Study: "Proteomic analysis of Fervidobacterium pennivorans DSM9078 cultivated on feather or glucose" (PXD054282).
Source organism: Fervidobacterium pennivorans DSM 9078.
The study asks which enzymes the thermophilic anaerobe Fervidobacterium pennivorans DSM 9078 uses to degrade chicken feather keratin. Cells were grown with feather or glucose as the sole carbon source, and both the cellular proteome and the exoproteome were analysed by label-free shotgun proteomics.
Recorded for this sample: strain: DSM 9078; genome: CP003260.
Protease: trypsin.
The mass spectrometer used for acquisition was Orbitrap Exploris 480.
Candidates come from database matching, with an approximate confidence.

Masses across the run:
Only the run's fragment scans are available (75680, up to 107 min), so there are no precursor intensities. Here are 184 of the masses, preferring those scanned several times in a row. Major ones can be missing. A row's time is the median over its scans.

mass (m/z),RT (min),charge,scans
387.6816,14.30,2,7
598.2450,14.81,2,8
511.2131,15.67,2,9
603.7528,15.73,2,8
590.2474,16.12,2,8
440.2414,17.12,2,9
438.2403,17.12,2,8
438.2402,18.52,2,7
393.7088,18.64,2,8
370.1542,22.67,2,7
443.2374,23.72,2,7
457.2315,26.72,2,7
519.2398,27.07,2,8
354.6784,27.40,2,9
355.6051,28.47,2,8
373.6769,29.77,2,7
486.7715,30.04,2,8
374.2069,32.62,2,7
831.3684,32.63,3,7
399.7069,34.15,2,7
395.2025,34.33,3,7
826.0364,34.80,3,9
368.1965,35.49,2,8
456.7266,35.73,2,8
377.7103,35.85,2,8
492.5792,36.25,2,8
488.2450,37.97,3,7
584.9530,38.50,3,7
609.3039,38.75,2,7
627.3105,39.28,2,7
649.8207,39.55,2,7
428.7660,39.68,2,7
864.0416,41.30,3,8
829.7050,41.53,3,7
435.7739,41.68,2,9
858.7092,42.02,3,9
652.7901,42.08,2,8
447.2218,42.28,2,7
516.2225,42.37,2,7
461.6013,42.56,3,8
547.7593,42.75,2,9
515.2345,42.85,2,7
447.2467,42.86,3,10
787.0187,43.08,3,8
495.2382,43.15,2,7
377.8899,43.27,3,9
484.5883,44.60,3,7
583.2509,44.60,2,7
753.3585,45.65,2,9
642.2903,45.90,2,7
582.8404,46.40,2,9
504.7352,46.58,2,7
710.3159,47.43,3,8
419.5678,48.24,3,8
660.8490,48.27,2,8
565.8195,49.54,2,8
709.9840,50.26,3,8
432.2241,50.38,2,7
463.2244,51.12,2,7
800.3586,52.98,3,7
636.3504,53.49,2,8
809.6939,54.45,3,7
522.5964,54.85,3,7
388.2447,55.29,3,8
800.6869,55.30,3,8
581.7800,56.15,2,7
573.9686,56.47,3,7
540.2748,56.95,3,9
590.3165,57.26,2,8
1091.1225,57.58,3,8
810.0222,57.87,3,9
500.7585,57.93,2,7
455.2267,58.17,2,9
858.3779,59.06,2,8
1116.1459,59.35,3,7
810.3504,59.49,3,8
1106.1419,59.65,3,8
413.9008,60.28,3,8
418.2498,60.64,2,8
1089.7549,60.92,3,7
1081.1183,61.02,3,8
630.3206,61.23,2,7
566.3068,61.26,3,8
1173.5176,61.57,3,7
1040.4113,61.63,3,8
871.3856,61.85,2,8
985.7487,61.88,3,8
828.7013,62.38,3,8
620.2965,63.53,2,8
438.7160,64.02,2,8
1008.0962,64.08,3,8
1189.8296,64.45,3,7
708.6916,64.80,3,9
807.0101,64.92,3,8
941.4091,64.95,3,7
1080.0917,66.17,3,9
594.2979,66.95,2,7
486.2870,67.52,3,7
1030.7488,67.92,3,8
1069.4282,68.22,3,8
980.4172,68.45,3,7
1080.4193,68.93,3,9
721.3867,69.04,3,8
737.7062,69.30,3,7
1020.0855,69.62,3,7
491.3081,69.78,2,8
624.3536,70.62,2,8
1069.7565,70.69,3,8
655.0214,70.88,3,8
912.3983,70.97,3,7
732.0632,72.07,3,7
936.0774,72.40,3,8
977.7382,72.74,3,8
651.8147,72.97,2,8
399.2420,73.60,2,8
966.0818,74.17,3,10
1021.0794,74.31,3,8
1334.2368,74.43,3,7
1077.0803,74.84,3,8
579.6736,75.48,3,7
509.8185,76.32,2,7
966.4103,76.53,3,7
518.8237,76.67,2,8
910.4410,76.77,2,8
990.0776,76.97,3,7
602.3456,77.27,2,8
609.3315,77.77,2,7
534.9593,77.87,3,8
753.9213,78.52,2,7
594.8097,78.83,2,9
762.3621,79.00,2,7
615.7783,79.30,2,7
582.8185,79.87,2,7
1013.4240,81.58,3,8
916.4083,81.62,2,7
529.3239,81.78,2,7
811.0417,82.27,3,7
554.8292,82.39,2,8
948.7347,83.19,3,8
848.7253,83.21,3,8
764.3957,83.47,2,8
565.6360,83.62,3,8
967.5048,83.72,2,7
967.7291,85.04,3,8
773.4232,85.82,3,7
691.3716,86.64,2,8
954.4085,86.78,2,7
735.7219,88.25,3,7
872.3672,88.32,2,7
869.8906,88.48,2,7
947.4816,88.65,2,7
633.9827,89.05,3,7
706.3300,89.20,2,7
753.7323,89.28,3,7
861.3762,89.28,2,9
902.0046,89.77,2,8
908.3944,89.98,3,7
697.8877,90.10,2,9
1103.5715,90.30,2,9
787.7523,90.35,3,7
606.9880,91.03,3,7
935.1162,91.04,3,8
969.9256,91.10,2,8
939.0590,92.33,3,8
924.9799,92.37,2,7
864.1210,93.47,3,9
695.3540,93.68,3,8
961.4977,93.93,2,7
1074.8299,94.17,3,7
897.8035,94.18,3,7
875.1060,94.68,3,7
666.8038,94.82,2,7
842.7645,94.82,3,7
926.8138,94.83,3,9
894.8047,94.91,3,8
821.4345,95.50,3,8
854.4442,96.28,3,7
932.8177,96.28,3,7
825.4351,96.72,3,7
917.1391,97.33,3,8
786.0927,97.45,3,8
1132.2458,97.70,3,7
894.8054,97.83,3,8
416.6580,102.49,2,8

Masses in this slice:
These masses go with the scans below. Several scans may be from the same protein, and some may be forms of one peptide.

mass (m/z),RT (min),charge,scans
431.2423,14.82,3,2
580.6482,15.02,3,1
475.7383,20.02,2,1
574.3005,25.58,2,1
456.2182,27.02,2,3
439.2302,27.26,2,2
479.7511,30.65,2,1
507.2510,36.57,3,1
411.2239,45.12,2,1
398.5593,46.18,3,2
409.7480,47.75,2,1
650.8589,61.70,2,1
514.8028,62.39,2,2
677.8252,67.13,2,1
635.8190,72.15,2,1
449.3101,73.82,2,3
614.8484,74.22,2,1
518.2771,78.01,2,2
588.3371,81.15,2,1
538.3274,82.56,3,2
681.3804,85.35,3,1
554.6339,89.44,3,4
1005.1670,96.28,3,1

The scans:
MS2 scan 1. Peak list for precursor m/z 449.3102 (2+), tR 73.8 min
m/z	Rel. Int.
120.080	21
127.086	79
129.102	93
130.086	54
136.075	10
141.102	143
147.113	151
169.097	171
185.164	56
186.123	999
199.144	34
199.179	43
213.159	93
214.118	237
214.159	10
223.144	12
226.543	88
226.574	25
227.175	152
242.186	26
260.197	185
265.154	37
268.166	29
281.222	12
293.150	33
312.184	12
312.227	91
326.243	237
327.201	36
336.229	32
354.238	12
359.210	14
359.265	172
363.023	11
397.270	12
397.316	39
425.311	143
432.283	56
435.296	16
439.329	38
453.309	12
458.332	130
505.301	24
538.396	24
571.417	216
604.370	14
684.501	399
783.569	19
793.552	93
Fragment ions:
y1+ +K	147.113
y2+ +L	260.197
y3+ +V	359.265
y4+ +V	458.332
y5+ +L	571.417
y6+ +L	684.501
y7+ +V	783.569
b2+ +NV	214.118
b3+ +L	327.201
y1-H2O+	129.102
y1-NH3+	130.086
y2-H2O+	242.186
a2+	186.123
internal-VL-CO	185.164
internal-VV	199.144
internal-LL-CO	199.179
internal-VL	213.159
internal-LL	227.175
internal-LVV	312.227
internal-VLL	326.243
internal-VLLV	425.311
Top candidate: NVLLVVLK, 99%

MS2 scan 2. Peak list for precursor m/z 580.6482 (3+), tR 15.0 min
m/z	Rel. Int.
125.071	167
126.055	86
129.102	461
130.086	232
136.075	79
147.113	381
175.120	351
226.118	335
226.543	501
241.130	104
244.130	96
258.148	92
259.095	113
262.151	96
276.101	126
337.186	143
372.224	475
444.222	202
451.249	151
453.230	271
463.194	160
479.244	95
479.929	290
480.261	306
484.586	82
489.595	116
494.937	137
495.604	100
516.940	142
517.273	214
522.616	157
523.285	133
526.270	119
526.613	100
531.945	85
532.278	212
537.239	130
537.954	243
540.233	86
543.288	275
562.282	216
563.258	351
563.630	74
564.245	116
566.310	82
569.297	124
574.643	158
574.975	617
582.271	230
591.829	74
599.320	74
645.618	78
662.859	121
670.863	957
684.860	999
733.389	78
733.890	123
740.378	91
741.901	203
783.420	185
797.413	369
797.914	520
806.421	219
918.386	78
Fragment ions:
y1+ +K	147.113
y3+ +PQ	372.224
y11++	599.320
y14++ +GEV	741.901
b4+	444.222
b5+ +V	543.288
b10++	479.244
b12++ +KP	591.829
b13++ +W	684.860
b14++ +P	733.389
b15++ +Q	797.413
y1-H2O+	129.102
y1-NH3+	130.086
y2-NH3+	258.148
b2-NH3+	241.130
b5-NH3+	526.270
parent-H2O+++	574.643
parent-NH3+++	574.975
internal-VSG-H2O	226.118
internal-VSG	244.130
b14++ 13C	733.890
b15++ 13C	797.914
Top candidate: TRGEVSGGGRKPWPQK, 99%

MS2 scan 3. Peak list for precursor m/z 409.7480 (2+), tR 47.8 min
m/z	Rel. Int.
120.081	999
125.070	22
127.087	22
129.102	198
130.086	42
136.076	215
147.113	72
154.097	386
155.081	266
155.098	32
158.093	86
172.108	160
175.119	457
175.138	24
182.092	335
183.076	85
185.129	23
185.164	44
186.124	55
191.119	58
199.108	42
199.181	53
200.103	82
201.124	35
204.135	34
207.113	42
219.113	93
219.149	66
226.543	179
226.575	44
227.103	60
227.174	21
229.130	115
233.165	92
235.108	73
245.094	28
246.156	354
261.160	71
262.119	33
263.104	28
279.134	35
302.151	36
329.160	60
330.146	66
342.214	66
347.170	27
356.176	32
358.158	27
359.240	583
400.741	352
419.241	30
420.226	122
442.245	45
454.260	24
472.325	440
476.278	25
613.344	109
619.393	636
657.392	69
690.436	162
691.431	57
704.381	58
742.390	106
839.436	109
Fragment ions:
y1+ +R	175.119
y2+ +A	246.156
y3+ +I	359.240
y4+ +L	472.325
y5+ +F	619.393
y6+ +A	690.436
b2+ +QA	200.103
b3+ +F	347.170
y1-NH3+	158.093
y2-NH3+	229.130
y3-NH3+	342.214
b2-H2O+	182.092
b2-NH3+	183.076
b3-H2O+	329.160
b3-NH3+	330.146
b4-H2O+	442.245
a2+	172.108
parent-H2O++	400.741
internal-IA	185.129
internal-AF-CO	191.119
internal-LI-CO	199.181
internal-AF	219.113
internal-LI	227.174
internal-FL-CO	233.165
internal-FL	261.160
imm. F	120.081
Top candidate: QAFLIAR, 99%

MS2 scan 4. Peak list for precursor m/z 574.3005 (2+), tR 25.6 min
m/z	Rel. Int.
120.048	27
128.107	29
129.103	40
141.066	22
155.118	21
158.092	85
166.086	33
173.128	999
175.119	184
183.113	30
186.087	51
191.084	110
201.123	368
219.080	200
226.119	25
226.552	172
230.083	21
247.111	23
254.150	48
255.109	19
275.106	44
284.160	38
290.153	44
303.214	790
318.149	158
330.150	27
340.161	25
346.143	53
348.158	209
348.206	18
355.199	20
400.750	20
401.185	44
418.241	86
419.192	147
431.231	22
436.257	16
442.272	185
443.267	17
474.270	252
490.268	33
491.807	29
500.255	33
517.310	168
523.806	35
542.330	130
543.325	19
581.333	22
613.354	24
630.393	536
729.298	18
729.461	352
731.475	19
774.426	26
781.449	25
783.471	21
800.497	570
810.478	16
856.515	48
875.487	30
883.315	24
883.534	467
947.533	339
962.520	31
Fragment ions: no assignments
Top candidate: none found

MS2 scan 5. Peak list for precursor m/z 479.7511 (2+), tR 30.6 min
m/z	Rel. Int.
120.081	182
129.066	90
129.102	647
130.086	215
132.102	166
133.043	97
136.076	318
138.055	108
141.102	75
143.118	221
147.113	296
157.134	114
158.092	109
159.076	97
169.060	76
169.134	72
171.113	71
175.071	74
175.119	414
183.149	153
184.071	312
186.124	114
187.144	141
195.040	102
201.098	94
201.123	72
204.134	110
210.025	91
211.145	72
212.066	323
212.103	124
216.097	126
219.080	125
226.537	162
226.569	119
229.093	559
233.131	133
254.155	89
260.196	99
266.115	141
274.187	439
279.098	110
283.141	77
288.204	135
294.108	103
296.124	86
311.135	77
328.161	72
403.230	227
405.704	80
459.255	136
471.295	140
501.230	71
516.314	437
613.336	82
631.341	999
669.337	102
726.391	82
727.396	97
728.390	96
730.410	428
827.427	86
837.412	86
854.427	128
Fragment ions:
y1+ +R	175.119
y2+ +V	274.187
y3+ +E	403.230
y4+ +I	516.314
y5+ +D	631.341
y6+ +V	730.410
b2+ +NN	229.093
b3+ +V	328.161
y1-NH3+	158.092
y5-H2O+	613.336
y7-NH3+	827.427
b2-NH3+	212.066
b3-NH3+	311.135
a2+	201.098
Top candidate: NNVDIEVR, 99%

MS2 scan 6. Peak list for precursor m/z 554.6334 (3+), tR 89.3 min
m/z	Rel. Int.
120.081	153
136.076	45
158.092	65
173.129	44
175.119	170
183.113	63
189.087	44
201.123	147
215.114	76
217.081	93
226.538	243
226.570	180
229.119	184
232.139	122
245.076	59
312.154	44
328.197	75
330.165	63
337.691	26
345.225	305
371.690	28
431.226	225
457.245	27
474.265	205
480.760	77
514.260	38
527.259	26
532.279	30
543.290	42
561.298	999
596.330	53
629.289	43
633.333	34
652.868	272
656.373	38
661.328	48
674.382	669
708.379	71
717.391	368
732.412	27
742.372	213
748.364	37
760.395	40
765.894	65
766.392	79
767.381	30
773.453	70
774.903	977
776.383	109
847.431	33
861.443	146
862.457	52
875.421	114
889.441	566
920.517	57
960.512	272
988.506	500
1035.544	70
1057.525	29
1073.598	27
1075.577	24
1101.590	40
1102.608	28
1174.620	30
Fragment ions:
y1+ +R	175.119
y2+ +G	232.139
y3+ +L	345.225
y4+ +E	474.265
y5+ +S	561.298
y6+ +L	674.382
y6++	337.691
y7+ +V	773.453
y8+ +F	920.517
y9+ +D	1035.544
y10++ +R	596.330
y11++ +I	652.868
y12++ +E	717.391
y13++ +D	774.903
b2+ +ID	229.119
b6+	742.372
b6++	371.690
b7+ +F	889.441
b8+ +V	988.506
b9+ +L	1101.590
y1-NH3+	158.092
y2-NH3+	215.114
y3-NH3+	328.197
y4-NH3+	457.245
y5-H2O+	543.290
y6-H2O+	656.373
y10-NH3+	1174.620
y12-H2O++	708.379
y13-H2O++	765.894
y13-NH3++	766.392
a2+	201.123
a3+	330.165
a7+	861.443
a8+	960.512
a9+	1073.598
internal-SE-CO	189.087
internal-SE	217.081
internal-DE	245.076
internal-DEIR	514.260
imm. F	120.081
Top candidate: IDEIRDFVLSELGR, 99%

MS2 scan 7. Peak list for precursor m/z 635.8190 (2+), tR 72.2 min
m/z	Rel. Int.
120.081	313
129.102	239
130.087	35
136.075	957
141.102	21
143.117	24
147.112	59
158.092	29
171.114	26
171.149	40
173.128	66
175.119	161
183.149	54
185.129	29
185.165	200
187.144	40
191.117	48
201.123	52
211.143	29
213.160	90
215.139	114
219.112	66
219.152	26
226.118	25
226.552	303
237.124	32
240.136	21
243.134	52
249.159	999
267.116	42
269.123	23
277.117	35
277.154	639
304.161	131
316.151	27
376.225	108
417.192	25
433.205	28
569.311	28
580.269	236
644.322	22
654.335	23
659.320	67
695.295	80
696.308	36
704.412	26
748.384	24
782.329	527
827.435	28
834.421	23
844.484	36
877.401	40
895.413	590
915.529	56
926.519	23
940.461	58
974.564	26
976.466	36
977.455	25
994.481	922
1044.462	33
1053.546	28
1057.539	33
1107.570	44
Fragment ions:
y1+ +R	175.119
y2+ +E	304.161
y3+ +E	433.205
y4+ +F	580.269
y5+ +D	695.295
y6+ +S	782.329
y7+ +L	895.413
y8+ +V	994.481
y9+ +I	1107.570
b2+ +YI	277.154
b3+ +V	376.225
y1-NH3+	158.092
y7-H2O+	877.401
y8-H2O+	976.466
y8-NH3+	977.455
a2+	249.159
internal-LS-CO	173.128
internal-IV-CO	185.165
internal-LS	201.123
internal-IV	213.160
internal-FE	277.117
internal-LSD	316.151
imm. F	120.081
imm. Y	136.075
Top candidate: YIVLSDFEER, 99%

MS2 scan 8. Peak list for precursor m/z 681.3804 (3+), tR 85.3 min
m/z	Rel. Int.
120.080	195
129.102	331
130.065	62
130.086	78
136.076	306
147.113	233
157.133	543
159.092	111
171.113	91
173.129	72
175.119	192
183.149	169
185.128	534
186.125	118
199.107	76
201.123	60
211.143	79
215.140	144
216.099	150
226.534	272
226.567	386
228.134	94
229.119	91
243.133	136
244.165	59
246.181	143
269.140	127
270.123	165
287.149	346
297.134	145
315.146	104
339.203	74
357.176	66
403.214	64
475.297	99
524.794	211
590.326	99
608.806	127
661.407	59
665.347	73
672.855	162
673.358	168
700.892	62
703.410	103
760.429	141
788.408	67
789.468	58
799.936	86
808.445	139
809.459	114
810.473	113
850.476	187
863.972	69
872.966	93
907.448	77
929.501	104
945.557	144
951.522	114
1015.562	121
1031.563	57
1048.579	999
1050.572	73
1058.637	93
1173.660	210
Fragment ions:
y1+ +K	147.113
y2+ +V	246.181
y6+	760.429
y8+ +GK	945.557
y9+ +L	1058.637
y10+ +D	1173.660
y12++ +NI	700.892
y14++ +NT	808.445
y15++ +E	872.966
y16++ +L	929.501
b2+ +LA	185.128
y1-H2O+	129.102
y1-NH3+	130.086
y14-NH3++	799.936
a2+	157.133
internal-LEN	357.176
imm. W	159.092
Top candidate: LALENTNIDLGKWTNIVK, 99%

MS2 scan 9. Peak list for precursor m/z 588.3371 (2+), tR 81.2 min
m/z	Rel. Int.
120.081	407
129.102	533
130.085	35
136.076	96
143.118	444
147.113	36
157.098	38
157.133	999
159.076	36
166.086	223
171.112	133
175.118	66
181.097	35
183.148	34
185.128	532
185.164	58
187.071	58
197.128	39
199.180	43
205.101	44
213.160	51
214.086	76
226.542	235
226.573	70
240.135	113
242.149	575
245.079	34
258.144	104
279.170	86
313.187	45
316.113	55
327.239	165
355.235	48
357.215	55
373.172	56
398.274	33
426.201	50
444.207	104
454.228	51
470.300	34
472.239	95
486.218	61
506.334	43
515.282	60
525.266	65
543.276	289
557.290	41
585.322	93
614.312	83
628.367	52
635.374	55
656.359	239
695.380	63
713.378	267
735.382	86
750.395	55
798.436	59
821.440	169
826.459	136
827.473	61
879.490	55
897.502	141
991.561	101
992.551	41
Fragment ions:
y1+ +F	166.086
y2+ +L	279.170
y4+ +KV	506.334
y5+ +E	635.374
y6+ +D	750.395
y7+ +A	821.440
b2+ +AL	185.128
b3+ +G	242.149
b4+ +I	355.235
b8+	798.436
b9+ +V	897.502
b9-H2O+	879.490
a2+	157.133
a4+	327.239
internal-LG-CO	143.118
internal-AD-CO	159.076
internal-LG	171.112
internal-VL-CO	185.164
internal-AD	187.071
internal-VL	213.160
internal-EK-H2O	240.135
internal-DE	245.079
internal-EK	258.144
internal-ADE	316.113
internal-EKV	357.215
internal-DEK	373.172
internal-ADEK	444.207
internal-EKVL	470.300
internal-DEKV	472.239
imm. F	120.081
Top candidate: ALGIADEKVLF, 99%

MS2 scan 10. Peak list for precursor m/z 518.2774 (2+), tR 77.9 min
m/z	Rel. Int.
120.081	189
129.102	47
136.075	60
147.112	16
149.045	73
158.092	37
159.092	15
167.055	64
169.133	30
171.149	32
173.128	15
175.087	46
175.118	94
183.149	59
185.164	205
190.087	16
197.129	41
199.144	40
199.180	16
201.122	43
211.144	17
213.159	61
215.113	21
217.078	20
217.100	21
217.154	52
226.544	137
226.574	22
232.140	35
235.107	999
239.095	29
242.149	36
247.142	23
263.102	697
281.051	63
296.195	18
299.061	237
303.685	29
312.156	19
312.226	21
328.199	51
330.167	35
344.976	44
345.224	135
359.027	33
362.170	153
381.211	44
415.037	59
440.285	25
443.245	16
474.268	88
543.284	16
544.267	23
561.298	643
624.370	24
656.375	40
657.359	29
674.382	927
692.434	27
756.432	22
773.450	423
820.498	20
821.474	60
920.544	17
Compared with scan 6, the neutral mass is about 626.34 Da lighter. The peaks in common include scan 6's y1+, y2+, y3+, y4+, y5+, y6+ and y7+. Moved by the same mass: scan 6's b7+ to 263.102 (b2+ here), b8+ to 362.170 (b3+ here).
Fragment ions:
y1+ +R	175.118
y2+ +G	232.140
y3+ +L	345.224
y4+ +E	474.268
y5+ +S	561.298
y6+ +L	674.382
y7+ +V	773.450
b2+ +DF	263.102
b3+ +V	362.170
y1-NH3+	158.092
y2-NH3+	215.113
y3-NH3+	328.199
y5-H2O+	543.284
y6-H2O+	656.375
y6-NH3+	657.359
a2+	235.107
internal-LS-CO	173.128
internal-VL-CO	185.164
internal-LS	201.122
internal-VL	213.159
internal-FV	247.142
internal-LSE-H2O	312.156
internal-LSE	330.167
imm. F	120.081
Top candidate: DFVLSELGR, 99%

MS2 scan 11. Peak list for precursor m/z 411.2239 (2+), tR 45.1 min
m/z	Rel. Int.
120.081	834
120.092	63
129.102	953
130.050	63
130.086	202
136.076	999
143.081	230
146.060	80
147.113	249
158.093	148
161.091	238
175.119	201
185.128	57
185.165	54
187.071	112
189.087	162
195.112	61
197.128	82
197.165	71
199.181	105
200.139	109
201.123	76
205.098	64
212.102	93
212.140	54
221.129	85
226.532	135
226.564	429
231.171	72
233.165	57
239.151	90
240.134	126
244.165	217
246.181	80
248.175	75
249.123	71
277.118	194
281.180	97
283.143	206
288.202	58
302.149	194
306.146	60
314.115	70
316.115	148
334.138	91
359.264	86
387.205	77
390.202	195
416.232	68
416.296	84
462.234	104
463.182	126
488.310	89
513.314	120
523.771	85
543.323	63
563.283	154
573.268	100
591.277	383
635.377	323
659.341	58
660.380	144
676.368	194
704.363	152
Fragment ions:
y2+ +IV	231.171
y4+ +KE	488.310
y5+ +F	635.377
b2+ +EG	187.071
b3+ +F	334.138
b4+ +K	462.234
b5+ +E	591.277
b6+ +I	704.363
b5-H2O+	573.268
a3+	306.146
a5+	563.283
a6+	676.368
imm. F	120.081
Top candidate: EGFKEIV, 90%

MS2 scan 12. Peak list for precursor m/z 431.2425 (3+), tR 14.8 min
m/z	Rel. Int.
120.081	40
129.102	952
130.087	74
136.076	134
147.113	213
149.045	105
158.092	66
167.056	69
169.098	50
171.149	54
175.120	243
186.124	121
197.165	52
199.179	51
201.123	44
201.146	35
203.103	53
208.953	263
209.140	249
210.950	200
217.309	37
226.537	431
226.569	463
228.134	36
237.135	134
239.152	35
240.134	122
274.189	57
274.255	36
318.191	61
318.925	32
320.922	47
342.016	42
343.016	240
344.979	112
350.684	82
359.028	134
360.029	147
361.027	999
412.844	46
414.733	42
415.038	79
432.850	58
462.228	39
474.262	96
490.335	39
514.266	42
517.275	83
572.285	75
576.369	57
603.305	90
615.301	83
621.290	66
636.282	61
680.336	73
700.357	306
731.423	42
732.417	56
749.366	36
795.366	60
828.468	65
Fragment ions:
y1+ +R	175.120
y4+ +EGI	474.262
y5+ +E	603.305
y6+ +P	700.357
y6++	350.684
y7+ +K	828.468
y7++	414.733
b2+ +HV	237.135
y1-NH3+	158.092
b3-H2O+	318.191
a2+	209.140
Top candidate: HVVQKPEEGIR, 99%

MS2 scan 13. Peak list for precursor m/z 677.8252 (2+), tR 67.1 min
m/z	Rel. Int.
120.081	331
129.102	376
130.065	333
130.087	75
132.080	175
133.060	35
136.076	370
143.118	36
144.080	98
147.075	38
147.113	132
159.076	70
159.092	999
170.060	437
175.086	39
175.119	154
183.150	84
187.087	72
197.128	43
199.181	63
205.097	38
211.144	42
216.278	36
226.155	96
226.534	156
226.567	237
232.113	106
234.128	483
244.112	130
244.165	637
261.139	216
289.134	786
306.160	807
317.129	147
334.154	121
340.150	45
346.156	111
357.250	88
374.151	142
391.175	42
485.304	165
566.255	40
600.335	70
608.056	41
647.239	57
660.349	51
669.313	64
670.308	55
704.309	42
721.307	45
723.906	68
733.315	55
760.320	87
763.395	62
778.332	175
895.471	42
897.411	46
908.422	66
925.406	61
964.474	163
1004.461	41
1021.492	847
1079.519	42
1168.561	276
Fragment ions:
y1+ +K	147.113
y2+ +P	244.165
y3+ +L	357.250
y4+ +Q	485.304
y5+ +D	600.335
y6+ +Y	763.395
y9+ +GGS	964.474
y10+ +G	1021.492
y11+ +F	1168.561
b2+ +WF	334.154
b3+ +G	391.175
y1-H2O+	129.102
y1-NH3+	130.087
y2-H2O+	226.155
y10-NH3+	1004.461
a2+	306.160
parent-NH3++	669.313
internal-LP-CO	183.150
internal-FG	205.097
internal-LP	211.144
imm. F	120.081
imm. Y	136.076
imm. W	159.092
Top candidate: WFGGGSYDQLPK, 99%

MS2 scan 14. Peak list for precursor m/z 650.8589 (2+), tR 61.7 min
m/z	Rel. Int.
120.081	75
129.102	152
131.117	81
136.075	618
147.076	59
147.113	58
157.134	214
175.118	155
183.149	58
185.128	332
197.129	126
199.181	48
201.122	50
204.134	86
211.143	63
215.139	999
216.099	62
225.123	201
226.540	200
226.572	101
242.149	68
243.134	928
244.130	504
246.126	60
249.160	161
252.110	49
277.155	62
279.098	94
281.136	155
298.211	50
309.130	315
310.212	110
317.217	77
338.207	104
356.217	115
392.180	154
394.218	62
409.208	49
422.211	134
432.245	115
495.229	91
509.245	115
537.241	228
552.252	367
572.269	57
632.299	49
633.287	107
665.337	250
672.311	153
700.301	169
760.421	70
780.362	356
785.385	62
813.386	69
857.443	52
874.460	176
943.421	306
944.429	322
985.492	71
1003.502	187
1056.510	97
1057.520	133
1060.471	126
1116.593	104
Compared with scan 8, this peptide measures about 741.42 Da lighter. The peaks in common include scan 8's b2+ and y1+. Moved by the same mass: scan 8's y8+ to 204.134 (y2+ here), y9+ to 317.217 (y3+ here), y10+ to 432.245 (y4+ here).
Fragment ions:
y1+ +K	147.113
y2+ +G	204.134
y3+ +L	317.217
y4+ +D	432.245
y7+ +TNI	760.421
y8+ +N	874.460
y9+ +E	1003.502
y10+ +L	1116.593
b2+ +LA	185.128
b3+ +L	298.211
y1-H2O+	129.102
y8-NH3+	857.443
y9-H2O+	985.492
a2+	157.134
Top candidate: LALENTNIDLGK, 90%

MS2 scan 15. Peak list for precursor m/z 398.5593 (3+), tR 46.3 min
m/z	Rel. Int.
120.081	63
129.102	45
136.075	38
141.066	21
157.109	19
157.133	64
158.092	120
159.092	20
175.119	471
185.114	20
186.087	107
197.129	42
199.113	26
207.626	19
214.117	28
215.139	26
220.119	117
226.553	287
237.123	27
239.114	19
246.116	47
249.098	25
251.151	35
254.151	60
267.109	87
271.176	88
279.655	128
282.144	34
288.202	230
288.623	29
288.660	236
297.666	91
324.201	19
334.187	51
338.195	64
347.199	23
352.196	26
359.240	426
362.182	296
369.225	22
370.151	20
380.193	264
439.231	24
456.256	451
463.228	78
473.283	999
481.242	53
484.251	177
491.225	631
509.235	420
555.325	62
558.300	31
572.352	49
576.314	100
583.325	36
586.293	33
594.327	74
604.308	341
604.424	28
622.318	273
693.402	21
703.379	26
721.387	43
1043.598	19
Fragment ions:
y1+ +R	175.119
y2+ +I	288.202
y3+ +A	359.240
y4+ +N	473.283
y5+ +V	572.352
b3+ +ELH	380.193
b4+ +E	509.235
b5+ +L	622.318
b6+ +V	721.387
y1-H2O+	157.109
y1-NH3+	158.092
y2-NH3+	271.176
y4-NH3+	456.256
y5-NH3+	555.325
b3-H2O+	362.182
b4-H2O+	491.225
b4-H2O++	246.116
b5-H2O+	604.308
b6-H2O+	703.379
a2+	215.139
a3+	352.196
a4+	481.242
a5+	594.327
internal-NA	186.087
internal-VN	214.117
internal-HE-CO	239.114
internal-HE-H2O	249.098
internal-LH	251.151
internal-HE	267.109
Top candidate: ELHELVNAIR, 95%

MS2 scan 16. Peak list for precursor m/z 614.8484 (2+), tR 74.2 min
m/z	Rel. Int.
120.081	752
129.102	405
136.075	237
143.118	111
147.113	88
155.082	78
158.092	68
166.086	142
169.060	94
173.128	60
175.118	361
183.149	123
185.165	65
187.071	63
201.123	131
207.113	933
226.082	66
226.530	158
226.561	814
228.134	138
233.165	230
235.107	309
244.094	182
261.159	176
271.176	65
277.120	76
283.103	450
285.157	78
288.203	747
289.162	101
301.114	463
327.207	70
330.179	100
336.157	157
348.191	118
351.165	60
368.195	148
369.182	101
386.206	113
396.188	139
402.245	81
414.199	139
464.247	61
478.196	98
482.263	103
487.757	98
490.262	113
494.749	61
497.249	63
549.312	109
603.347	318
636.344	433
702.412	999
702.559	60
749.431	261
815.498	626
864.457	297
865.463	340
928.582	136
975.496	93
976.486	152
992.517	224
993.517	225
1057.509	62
Fragment ions:
y1+ +R	175.118
y2+ +I	288.203
y4+ +SD	490.262
y5+ +L	603.347
y6+ +V	702.412
y7+ +I	815.498
y8+ +L	928.582
b2+ +EG	187.071
b3+ +N	301.114
b4+ +L	414.199
y1-NH3+	158.092
y2-NH3+	271.176
y3-NH3+	386.206
b2-H2O+	169.060
b3-H2O+	283.103
b4-H2O+	396.188
internal-GNL	285.157
Top candidate: EGNLIVLSDIR, 99%

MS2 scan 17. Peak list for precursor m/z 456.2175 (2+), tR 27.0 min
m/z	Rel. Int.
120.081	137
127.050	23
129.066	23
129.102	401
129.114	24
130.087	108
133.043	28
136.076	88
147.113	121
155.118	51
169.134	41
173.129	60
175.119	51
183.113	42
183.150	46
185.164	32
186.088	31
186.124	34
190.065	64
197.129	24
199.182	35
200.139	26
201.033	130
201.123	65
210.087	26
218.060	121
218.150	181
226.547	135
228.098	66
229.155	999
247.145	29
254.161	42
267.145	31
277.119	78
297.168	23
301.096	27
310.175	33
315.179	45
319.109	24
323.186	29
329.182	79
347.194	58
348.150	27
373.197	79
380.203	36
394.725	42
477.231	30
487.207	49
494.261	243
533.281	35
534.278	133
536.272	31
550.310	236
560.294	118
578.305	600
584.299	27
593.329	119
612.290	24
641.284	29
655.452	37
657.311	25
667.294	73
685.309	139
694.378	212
Fragment ions:
y1+ +K	147.113
y2+ +A	218.150
y3+ +E	347.194
y4+ +F	494.261
y5+ +V	593.329
y5++	297.168
y6+ +T	694.378
b2+ +GC(cam)	218.060
b3+ +T	319.109
y1-H2O+	129.102
y1-NH3+	130.087
y2-H2O+	200.139
y2-NH3+	201.123
y3-H2O+	329.182
y4-NH3+	477.231
b3-H2O+	301.096
a2+	190.065
imm. F	120.081
imm. C(cam)	133.043
Top candidate: GC(cam)TVFEAK, 99%

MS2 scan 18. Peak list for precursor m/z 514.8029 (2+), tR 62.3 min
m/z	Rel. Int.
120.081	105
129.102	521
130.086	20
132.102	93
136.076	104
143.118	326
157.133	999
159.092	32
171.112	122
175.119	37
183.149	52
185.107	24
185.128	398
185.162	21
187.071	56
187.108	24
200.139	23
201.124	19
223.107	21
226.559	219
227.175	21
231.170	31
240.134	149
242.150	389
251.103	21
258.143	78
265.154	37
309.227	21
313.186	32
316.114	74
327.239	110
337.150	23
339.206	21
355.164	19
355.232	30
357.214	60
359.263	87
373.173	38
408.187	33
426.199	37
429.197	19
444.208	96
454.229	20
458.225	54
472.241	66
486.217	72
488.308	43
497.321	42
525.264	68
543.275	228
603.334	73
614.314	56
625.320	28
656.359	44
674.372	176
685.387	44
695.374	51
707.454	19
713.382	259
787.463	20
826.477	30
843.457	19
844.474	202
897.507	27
Relative to scan 9, this peptide measures about 147.07 Da lighter. Shared peaks include that scan's b2+, b3+, b4+ and b9+. Moved by the same mass: that scan's y2+ to 132.102 (y1+ here), y4+ to 359.263 (y3+ here), y5+ to 488.308 (y4+ here), y6+ to 603.334 (y5+ here), y7+ to 674.372 (y6+ here).
Fragment ions:
y1+ +L	132.102
y2+ +V	231.170
y3+ +K	359.263
y4+ +E	488.308
y5+ +D	603.334
y6+ +A	674.372
y7+ +I	787.463
y8+ +G	844.474
b2+ +AL	185.128
b3+ +G	242.150
b4+ +I	355.232
b9+	897.507
y6-H2O+	656.359
a2+	157.133
a4+	327.239
internal-LG-CO	143.118
internal-LG	171.112
internal-AD	187.071
internal-EK-H2O	240.134
internal-EK	258.143
internal-ADE	316.114
internal-EKV	357.214
internal-DEK	373.173
internal-IADE	429.197
internal-ADEK	444.208
internal-DEKV	472.241
Top candidate: ALGIADEKVL, 99%

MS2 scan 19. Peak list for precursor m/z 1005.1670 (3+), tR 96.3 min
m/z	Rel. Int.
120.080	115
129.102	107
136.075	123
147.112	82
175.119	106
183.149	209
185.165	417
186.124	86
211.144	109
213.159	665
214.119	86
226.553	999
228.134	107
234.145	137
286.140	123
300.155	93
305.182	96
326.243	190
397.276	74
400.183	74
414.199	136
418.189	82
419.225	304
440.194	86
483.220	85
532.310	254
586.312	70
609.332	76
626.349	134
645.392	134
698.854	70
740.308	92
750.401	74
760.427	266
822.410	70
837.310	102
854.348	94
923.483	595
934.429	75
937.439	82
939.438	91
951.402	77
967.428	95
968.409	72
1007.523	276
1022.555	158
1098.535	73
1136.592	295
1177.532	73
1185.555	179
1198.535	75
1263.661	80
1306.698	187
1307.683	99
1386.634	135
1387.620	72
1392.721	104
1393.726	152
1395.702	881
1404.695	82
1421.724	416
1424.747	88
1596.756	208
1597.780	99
Fragment ions:
y1+ +K	147.112
y2+ +S	234.145
y3+ +A	305.182
y4+ +N	419.225
y5+ +I	532.310
y6+ +I	645.392
y8+ +YD	923.483
y9+ +V	1022.555
y10+ +N	1136.592
y12+ +GL	1306.698
y13+ +D	1421.724
b2+ +VI	213.159
b3+ +I	326.243
b4+ +A	397.276
b6+ +DN	626.349
y1-H2O+	129.102
y13-NH3+	1404.695
a2+	185.165
internal-NV-CO	186.124
internal-NV	214.119
internal-NI	228.134
internal-IDG	286.140
internal-IAD	300.155
internal-NIDG	400.183
internal-IADN	414.199
imm. Y	136.075
Top candidate: VIIADNPNNNEGNNIDGLNVYDIINASK, 99%

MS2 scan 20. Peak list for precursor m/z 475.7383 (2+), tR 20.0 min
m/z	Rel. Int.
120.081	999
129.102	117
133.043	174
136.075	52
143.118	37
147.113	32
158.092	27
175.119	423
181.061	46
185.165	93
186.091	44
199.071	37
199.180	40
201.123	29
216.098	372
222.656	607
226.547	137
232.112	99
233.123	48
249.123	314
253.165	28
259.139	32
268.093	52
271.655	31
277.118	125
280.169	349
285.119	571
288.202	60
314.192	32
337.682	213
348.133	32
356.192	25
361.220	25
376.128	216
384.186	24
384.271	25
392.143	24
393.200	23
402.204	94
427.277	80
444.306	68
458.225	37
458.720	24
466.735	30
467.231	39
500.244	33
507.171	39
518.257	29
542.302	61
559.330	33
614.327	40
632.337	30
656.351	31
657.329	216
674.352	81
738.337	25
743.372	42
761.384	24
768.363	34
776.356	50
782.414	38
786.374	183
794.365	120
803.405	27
Fragment ions:
y1+ +R	175.119
y3+ +IR	444.306
y4+ +D	559.330
y4++	280.169
y5+ +D	674.352
y5++	337.682
y6+ +E	803.405
y6++	402.204
b2+ +FE	277.118
b3+ +D	392.143
b4+ +D	507.171
b6+ +IR	776.356
y1-NH3+	158.092
y2-NH3+	314.192
y3-NH3+	427.277
y4-NH3+	542.302
y4-NH3++	271.655
y5-H2O+	656.351
y5-NH3+	657.329
y6-NH3+	786.374
y6-H2O++	393.200
a2+	249.123
parent-H2O++	466.735
internal-DDIR	500.244
imm. F	120.081
Top candidate: FEDDIRR, 60%

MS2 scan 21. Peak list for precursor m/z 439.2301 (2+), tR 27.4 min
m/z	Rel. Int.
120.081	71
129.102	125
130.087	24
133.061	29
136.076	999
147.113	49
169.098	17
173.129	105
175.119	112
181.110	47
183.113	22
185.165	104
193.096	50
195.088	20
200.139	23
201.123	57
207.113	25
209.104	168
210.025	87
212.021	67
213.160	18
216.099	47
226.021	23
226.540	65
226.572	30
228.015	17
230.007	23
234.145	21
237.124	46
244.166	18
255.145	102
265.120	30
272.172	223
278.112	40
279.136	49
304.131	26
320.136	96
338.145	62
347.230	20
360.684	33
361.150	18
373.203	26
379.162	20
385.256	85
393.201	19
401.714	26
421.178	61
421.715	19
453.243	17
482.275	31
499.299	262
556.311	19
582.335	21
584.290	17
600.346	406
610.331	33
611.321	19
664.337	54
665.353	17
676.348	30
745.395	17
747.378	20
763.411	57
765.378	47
Fragment ions:
y1+ +R	175.119
y2+ +P	272.172
y3+ +L	385.256
y4+ +N	499.299
y5+ +T	600.346
y6+ +Y	763.411
b3+ +GGY	278.112
b4+ +T	379.162
y2-NH3+	255.145
y4-NH3+	482.275
y5-H2O+	582.335
y6-H2O+	745.395
y6-H2O++	373.203
y7-H2O++	401.714
b4-H2O+	361.150
internal-TN	216.099
internal-YT-CO	237.124
internal-YT	265.120
imm. Y	136.076
Top candidate: GGYTNLPR, 99%

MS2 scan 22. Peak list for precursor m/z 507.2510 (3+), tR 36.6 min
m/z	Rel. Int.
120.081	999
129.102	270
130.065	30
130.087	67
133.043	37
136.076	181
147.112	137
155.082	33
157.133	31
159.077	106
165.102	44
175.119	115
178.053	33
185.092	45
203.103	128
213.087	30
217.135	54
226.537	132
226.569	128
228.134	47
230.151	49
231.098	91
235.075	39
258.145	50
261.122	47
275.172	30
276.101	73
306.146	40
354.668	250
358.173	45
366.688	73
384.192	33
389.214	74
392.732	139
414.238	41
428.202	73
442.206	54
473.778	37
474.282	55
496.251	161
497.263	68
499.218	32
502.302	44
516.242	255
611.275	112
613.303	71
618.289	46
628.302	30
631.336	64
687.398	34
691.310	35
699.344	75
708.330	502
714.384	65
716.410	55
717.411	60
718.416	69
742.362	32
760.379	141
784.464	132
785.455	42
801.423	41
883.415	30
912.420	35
Fragment ions:
y1+ +K	147.112
y2+ +Q	275.172
y3+ +N	389.214
y4+ +I	502.302
y5+ +E	631.336
y6+ +E	760.379
b5+	516.242
b6+ +P	613.303
y1-H2O+	129.102
y1-NH3+	130.087
y2-NH3+	258.145
y12-NH3++	708.330
b4-H2O+	384.192
b5-NH3+	499.218
b7-H2O+	742.362
internal-IN	228.134
imm. F	120.081
Top candidate: SGKENPFEEINQK, 99%

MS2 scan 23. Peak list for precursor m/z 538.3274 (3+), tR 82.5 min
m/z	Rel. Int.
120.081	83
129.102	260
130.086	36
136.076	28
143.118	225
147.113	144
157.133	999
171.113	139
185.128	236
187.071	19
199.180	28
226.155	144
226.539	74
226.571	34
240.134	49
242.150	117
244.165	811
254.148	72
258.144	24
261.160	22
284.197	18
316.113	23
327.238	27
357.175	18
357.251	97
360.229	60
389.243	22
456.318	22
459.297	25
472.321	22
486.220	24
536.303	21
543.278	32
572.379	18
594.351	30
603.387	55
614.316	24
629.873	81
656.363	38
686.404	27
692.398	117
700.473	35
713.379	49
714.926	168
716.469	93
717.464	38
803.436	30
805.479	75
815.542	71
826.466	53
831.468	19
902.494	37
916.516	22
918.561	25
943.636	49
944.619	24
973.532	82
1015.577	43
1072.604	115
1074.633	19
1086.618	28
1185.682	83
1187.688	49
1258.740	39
Compared with scan 9, the neutral mass is about 437.30 Da heavier. The peaks in common include scan 9's b2+ and b3+. Moved by the same mass: scan 9's y1+ to 603.387 (y5+ here), y2+ to 716.469 (y6+ here), y4+ to 943.636 (y8+ here), y7+ to 1258.740 (y11+ here).
Fragment ions:
y1+ +K	147.113
y2+ +P	244.165
y3+ +L	357.251
y4+ +V	456.318
y5+ +F	603.387
y6+ +L	716.469
y7+ +V	815.542
y8+ +K	943.636
y8++	472.321
y10++ +DE	594.351
y11+ +A	1258.740
y11++	629.873
y13++ +GI	714.926
b2+ +AL	185.128
b3+ +G	242.150
y1-H2O+	129.102
y1-NH3+	130.086
y2-H2O+	226.155
a2+	157.133
internal-LG-CO	143.118
internal-LG	171.113
internal-AD	187.071
internal-EK-H2O	240.134
internal-EK	258.144
internal-LF	261.160
internal-LGI	284.197
internal-ADE	316.113
internal-GIAD	357.175
internal-VLF	360.229
internal-VLFV	459.297
imm. F	120.081
Top candidate: ALGIADEKVLFVLPK, 99%

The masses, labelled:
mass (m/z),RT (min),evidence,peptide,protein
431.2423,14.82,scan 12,HVVQKPEEGIR,DUF4940 domain-containing protein (H9UD48)
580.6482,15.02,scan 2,TRGEVSGGGRKPWPQK,rplD
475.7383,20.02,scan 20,FEDDIRR (uncertain),-
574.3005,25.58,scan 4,not assigned,-
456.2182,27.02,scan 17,GC(cam)TVFEAK,DUF2179 domain-containing protein (H9UAA5)
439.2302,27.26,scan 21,GGYTNLPR,DUF2179 domain-containing protein (H9UAA5)
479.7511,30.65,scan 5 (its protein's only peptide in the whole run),NNVDIEVR,prmA (rests on one peptide)
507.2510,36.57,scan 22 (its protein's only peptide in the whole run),SGKENPFEEINQK,pyrE (rests on one peptide)
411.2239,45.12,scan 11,EGFKEIV,DUF2179 domain-containing protein (H9UAA5)
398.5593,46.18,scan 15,ELHELVNAIR,DUF2179 domain-containing protein (H9UAA5)
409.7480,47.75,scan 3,QAFLIAR,DUF4940 domain-containing protein (H9UD48)
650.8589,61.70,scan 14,LALENTNIDLGK,DUF4940 domain-containing protein (H9UD48)
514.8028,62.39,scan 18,ALGIADEKVL,rplD
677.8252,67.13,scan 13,WFGGGSYDQLPK,DUF4940 domain-containing protein (H9UD48)
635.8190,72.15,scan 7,YIVLSDFEER,DUF4940 domain-containing protein (H9UD48)
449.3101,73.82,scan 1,NVLLVVLK,DUF2179 domain-containing protein (H9UAA5)
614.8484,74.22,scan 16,EGNLIVLSDIR,rplD
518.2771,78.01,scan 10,DFVLSELGR,DUF2179 domain-containing protein (H9UAA5)
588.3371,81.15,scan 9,ALGIADEKVLF,rplD
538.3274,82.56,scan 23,ALGIADEKVLFVLPK,rplD
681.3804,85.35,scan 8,LALENTNIDLGKWTNIVK,DUF4940 domain-containing protein (H9UD48)
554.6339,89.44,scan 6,IDEIRDFVLSELGR,DUF2179 domain-containing protein (H9UAA5)
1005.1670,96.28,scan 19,VIIADNPNNNEGNNIDGLNVYDIINASK,rplD

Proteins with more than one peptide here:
- Scans 1, 6, 10, 11, 15, 17 and 21: 7 peptides of DUF2179 domain-containing protein (Ferpe_0307, H9UAA5). These scans cover residues 213-250, 253-262 and 281-287 of its 287 residues.
- Scans 2, 9, 16, 18, 19 and 23: 6 peptides of Large ribosomal subunit protein uL4 (rplD, H9UD96). These scans cover residues 53-68, 120-130, 145-159 and 179-206 of its 223 residues.
- Scans 3, 7, 8, 12, 13 and 14: 6 peptides of DUF4940 domain-containing protein (Ferpe_1365, H9UD48). These scans cover residues 150-207 of its 257 residues.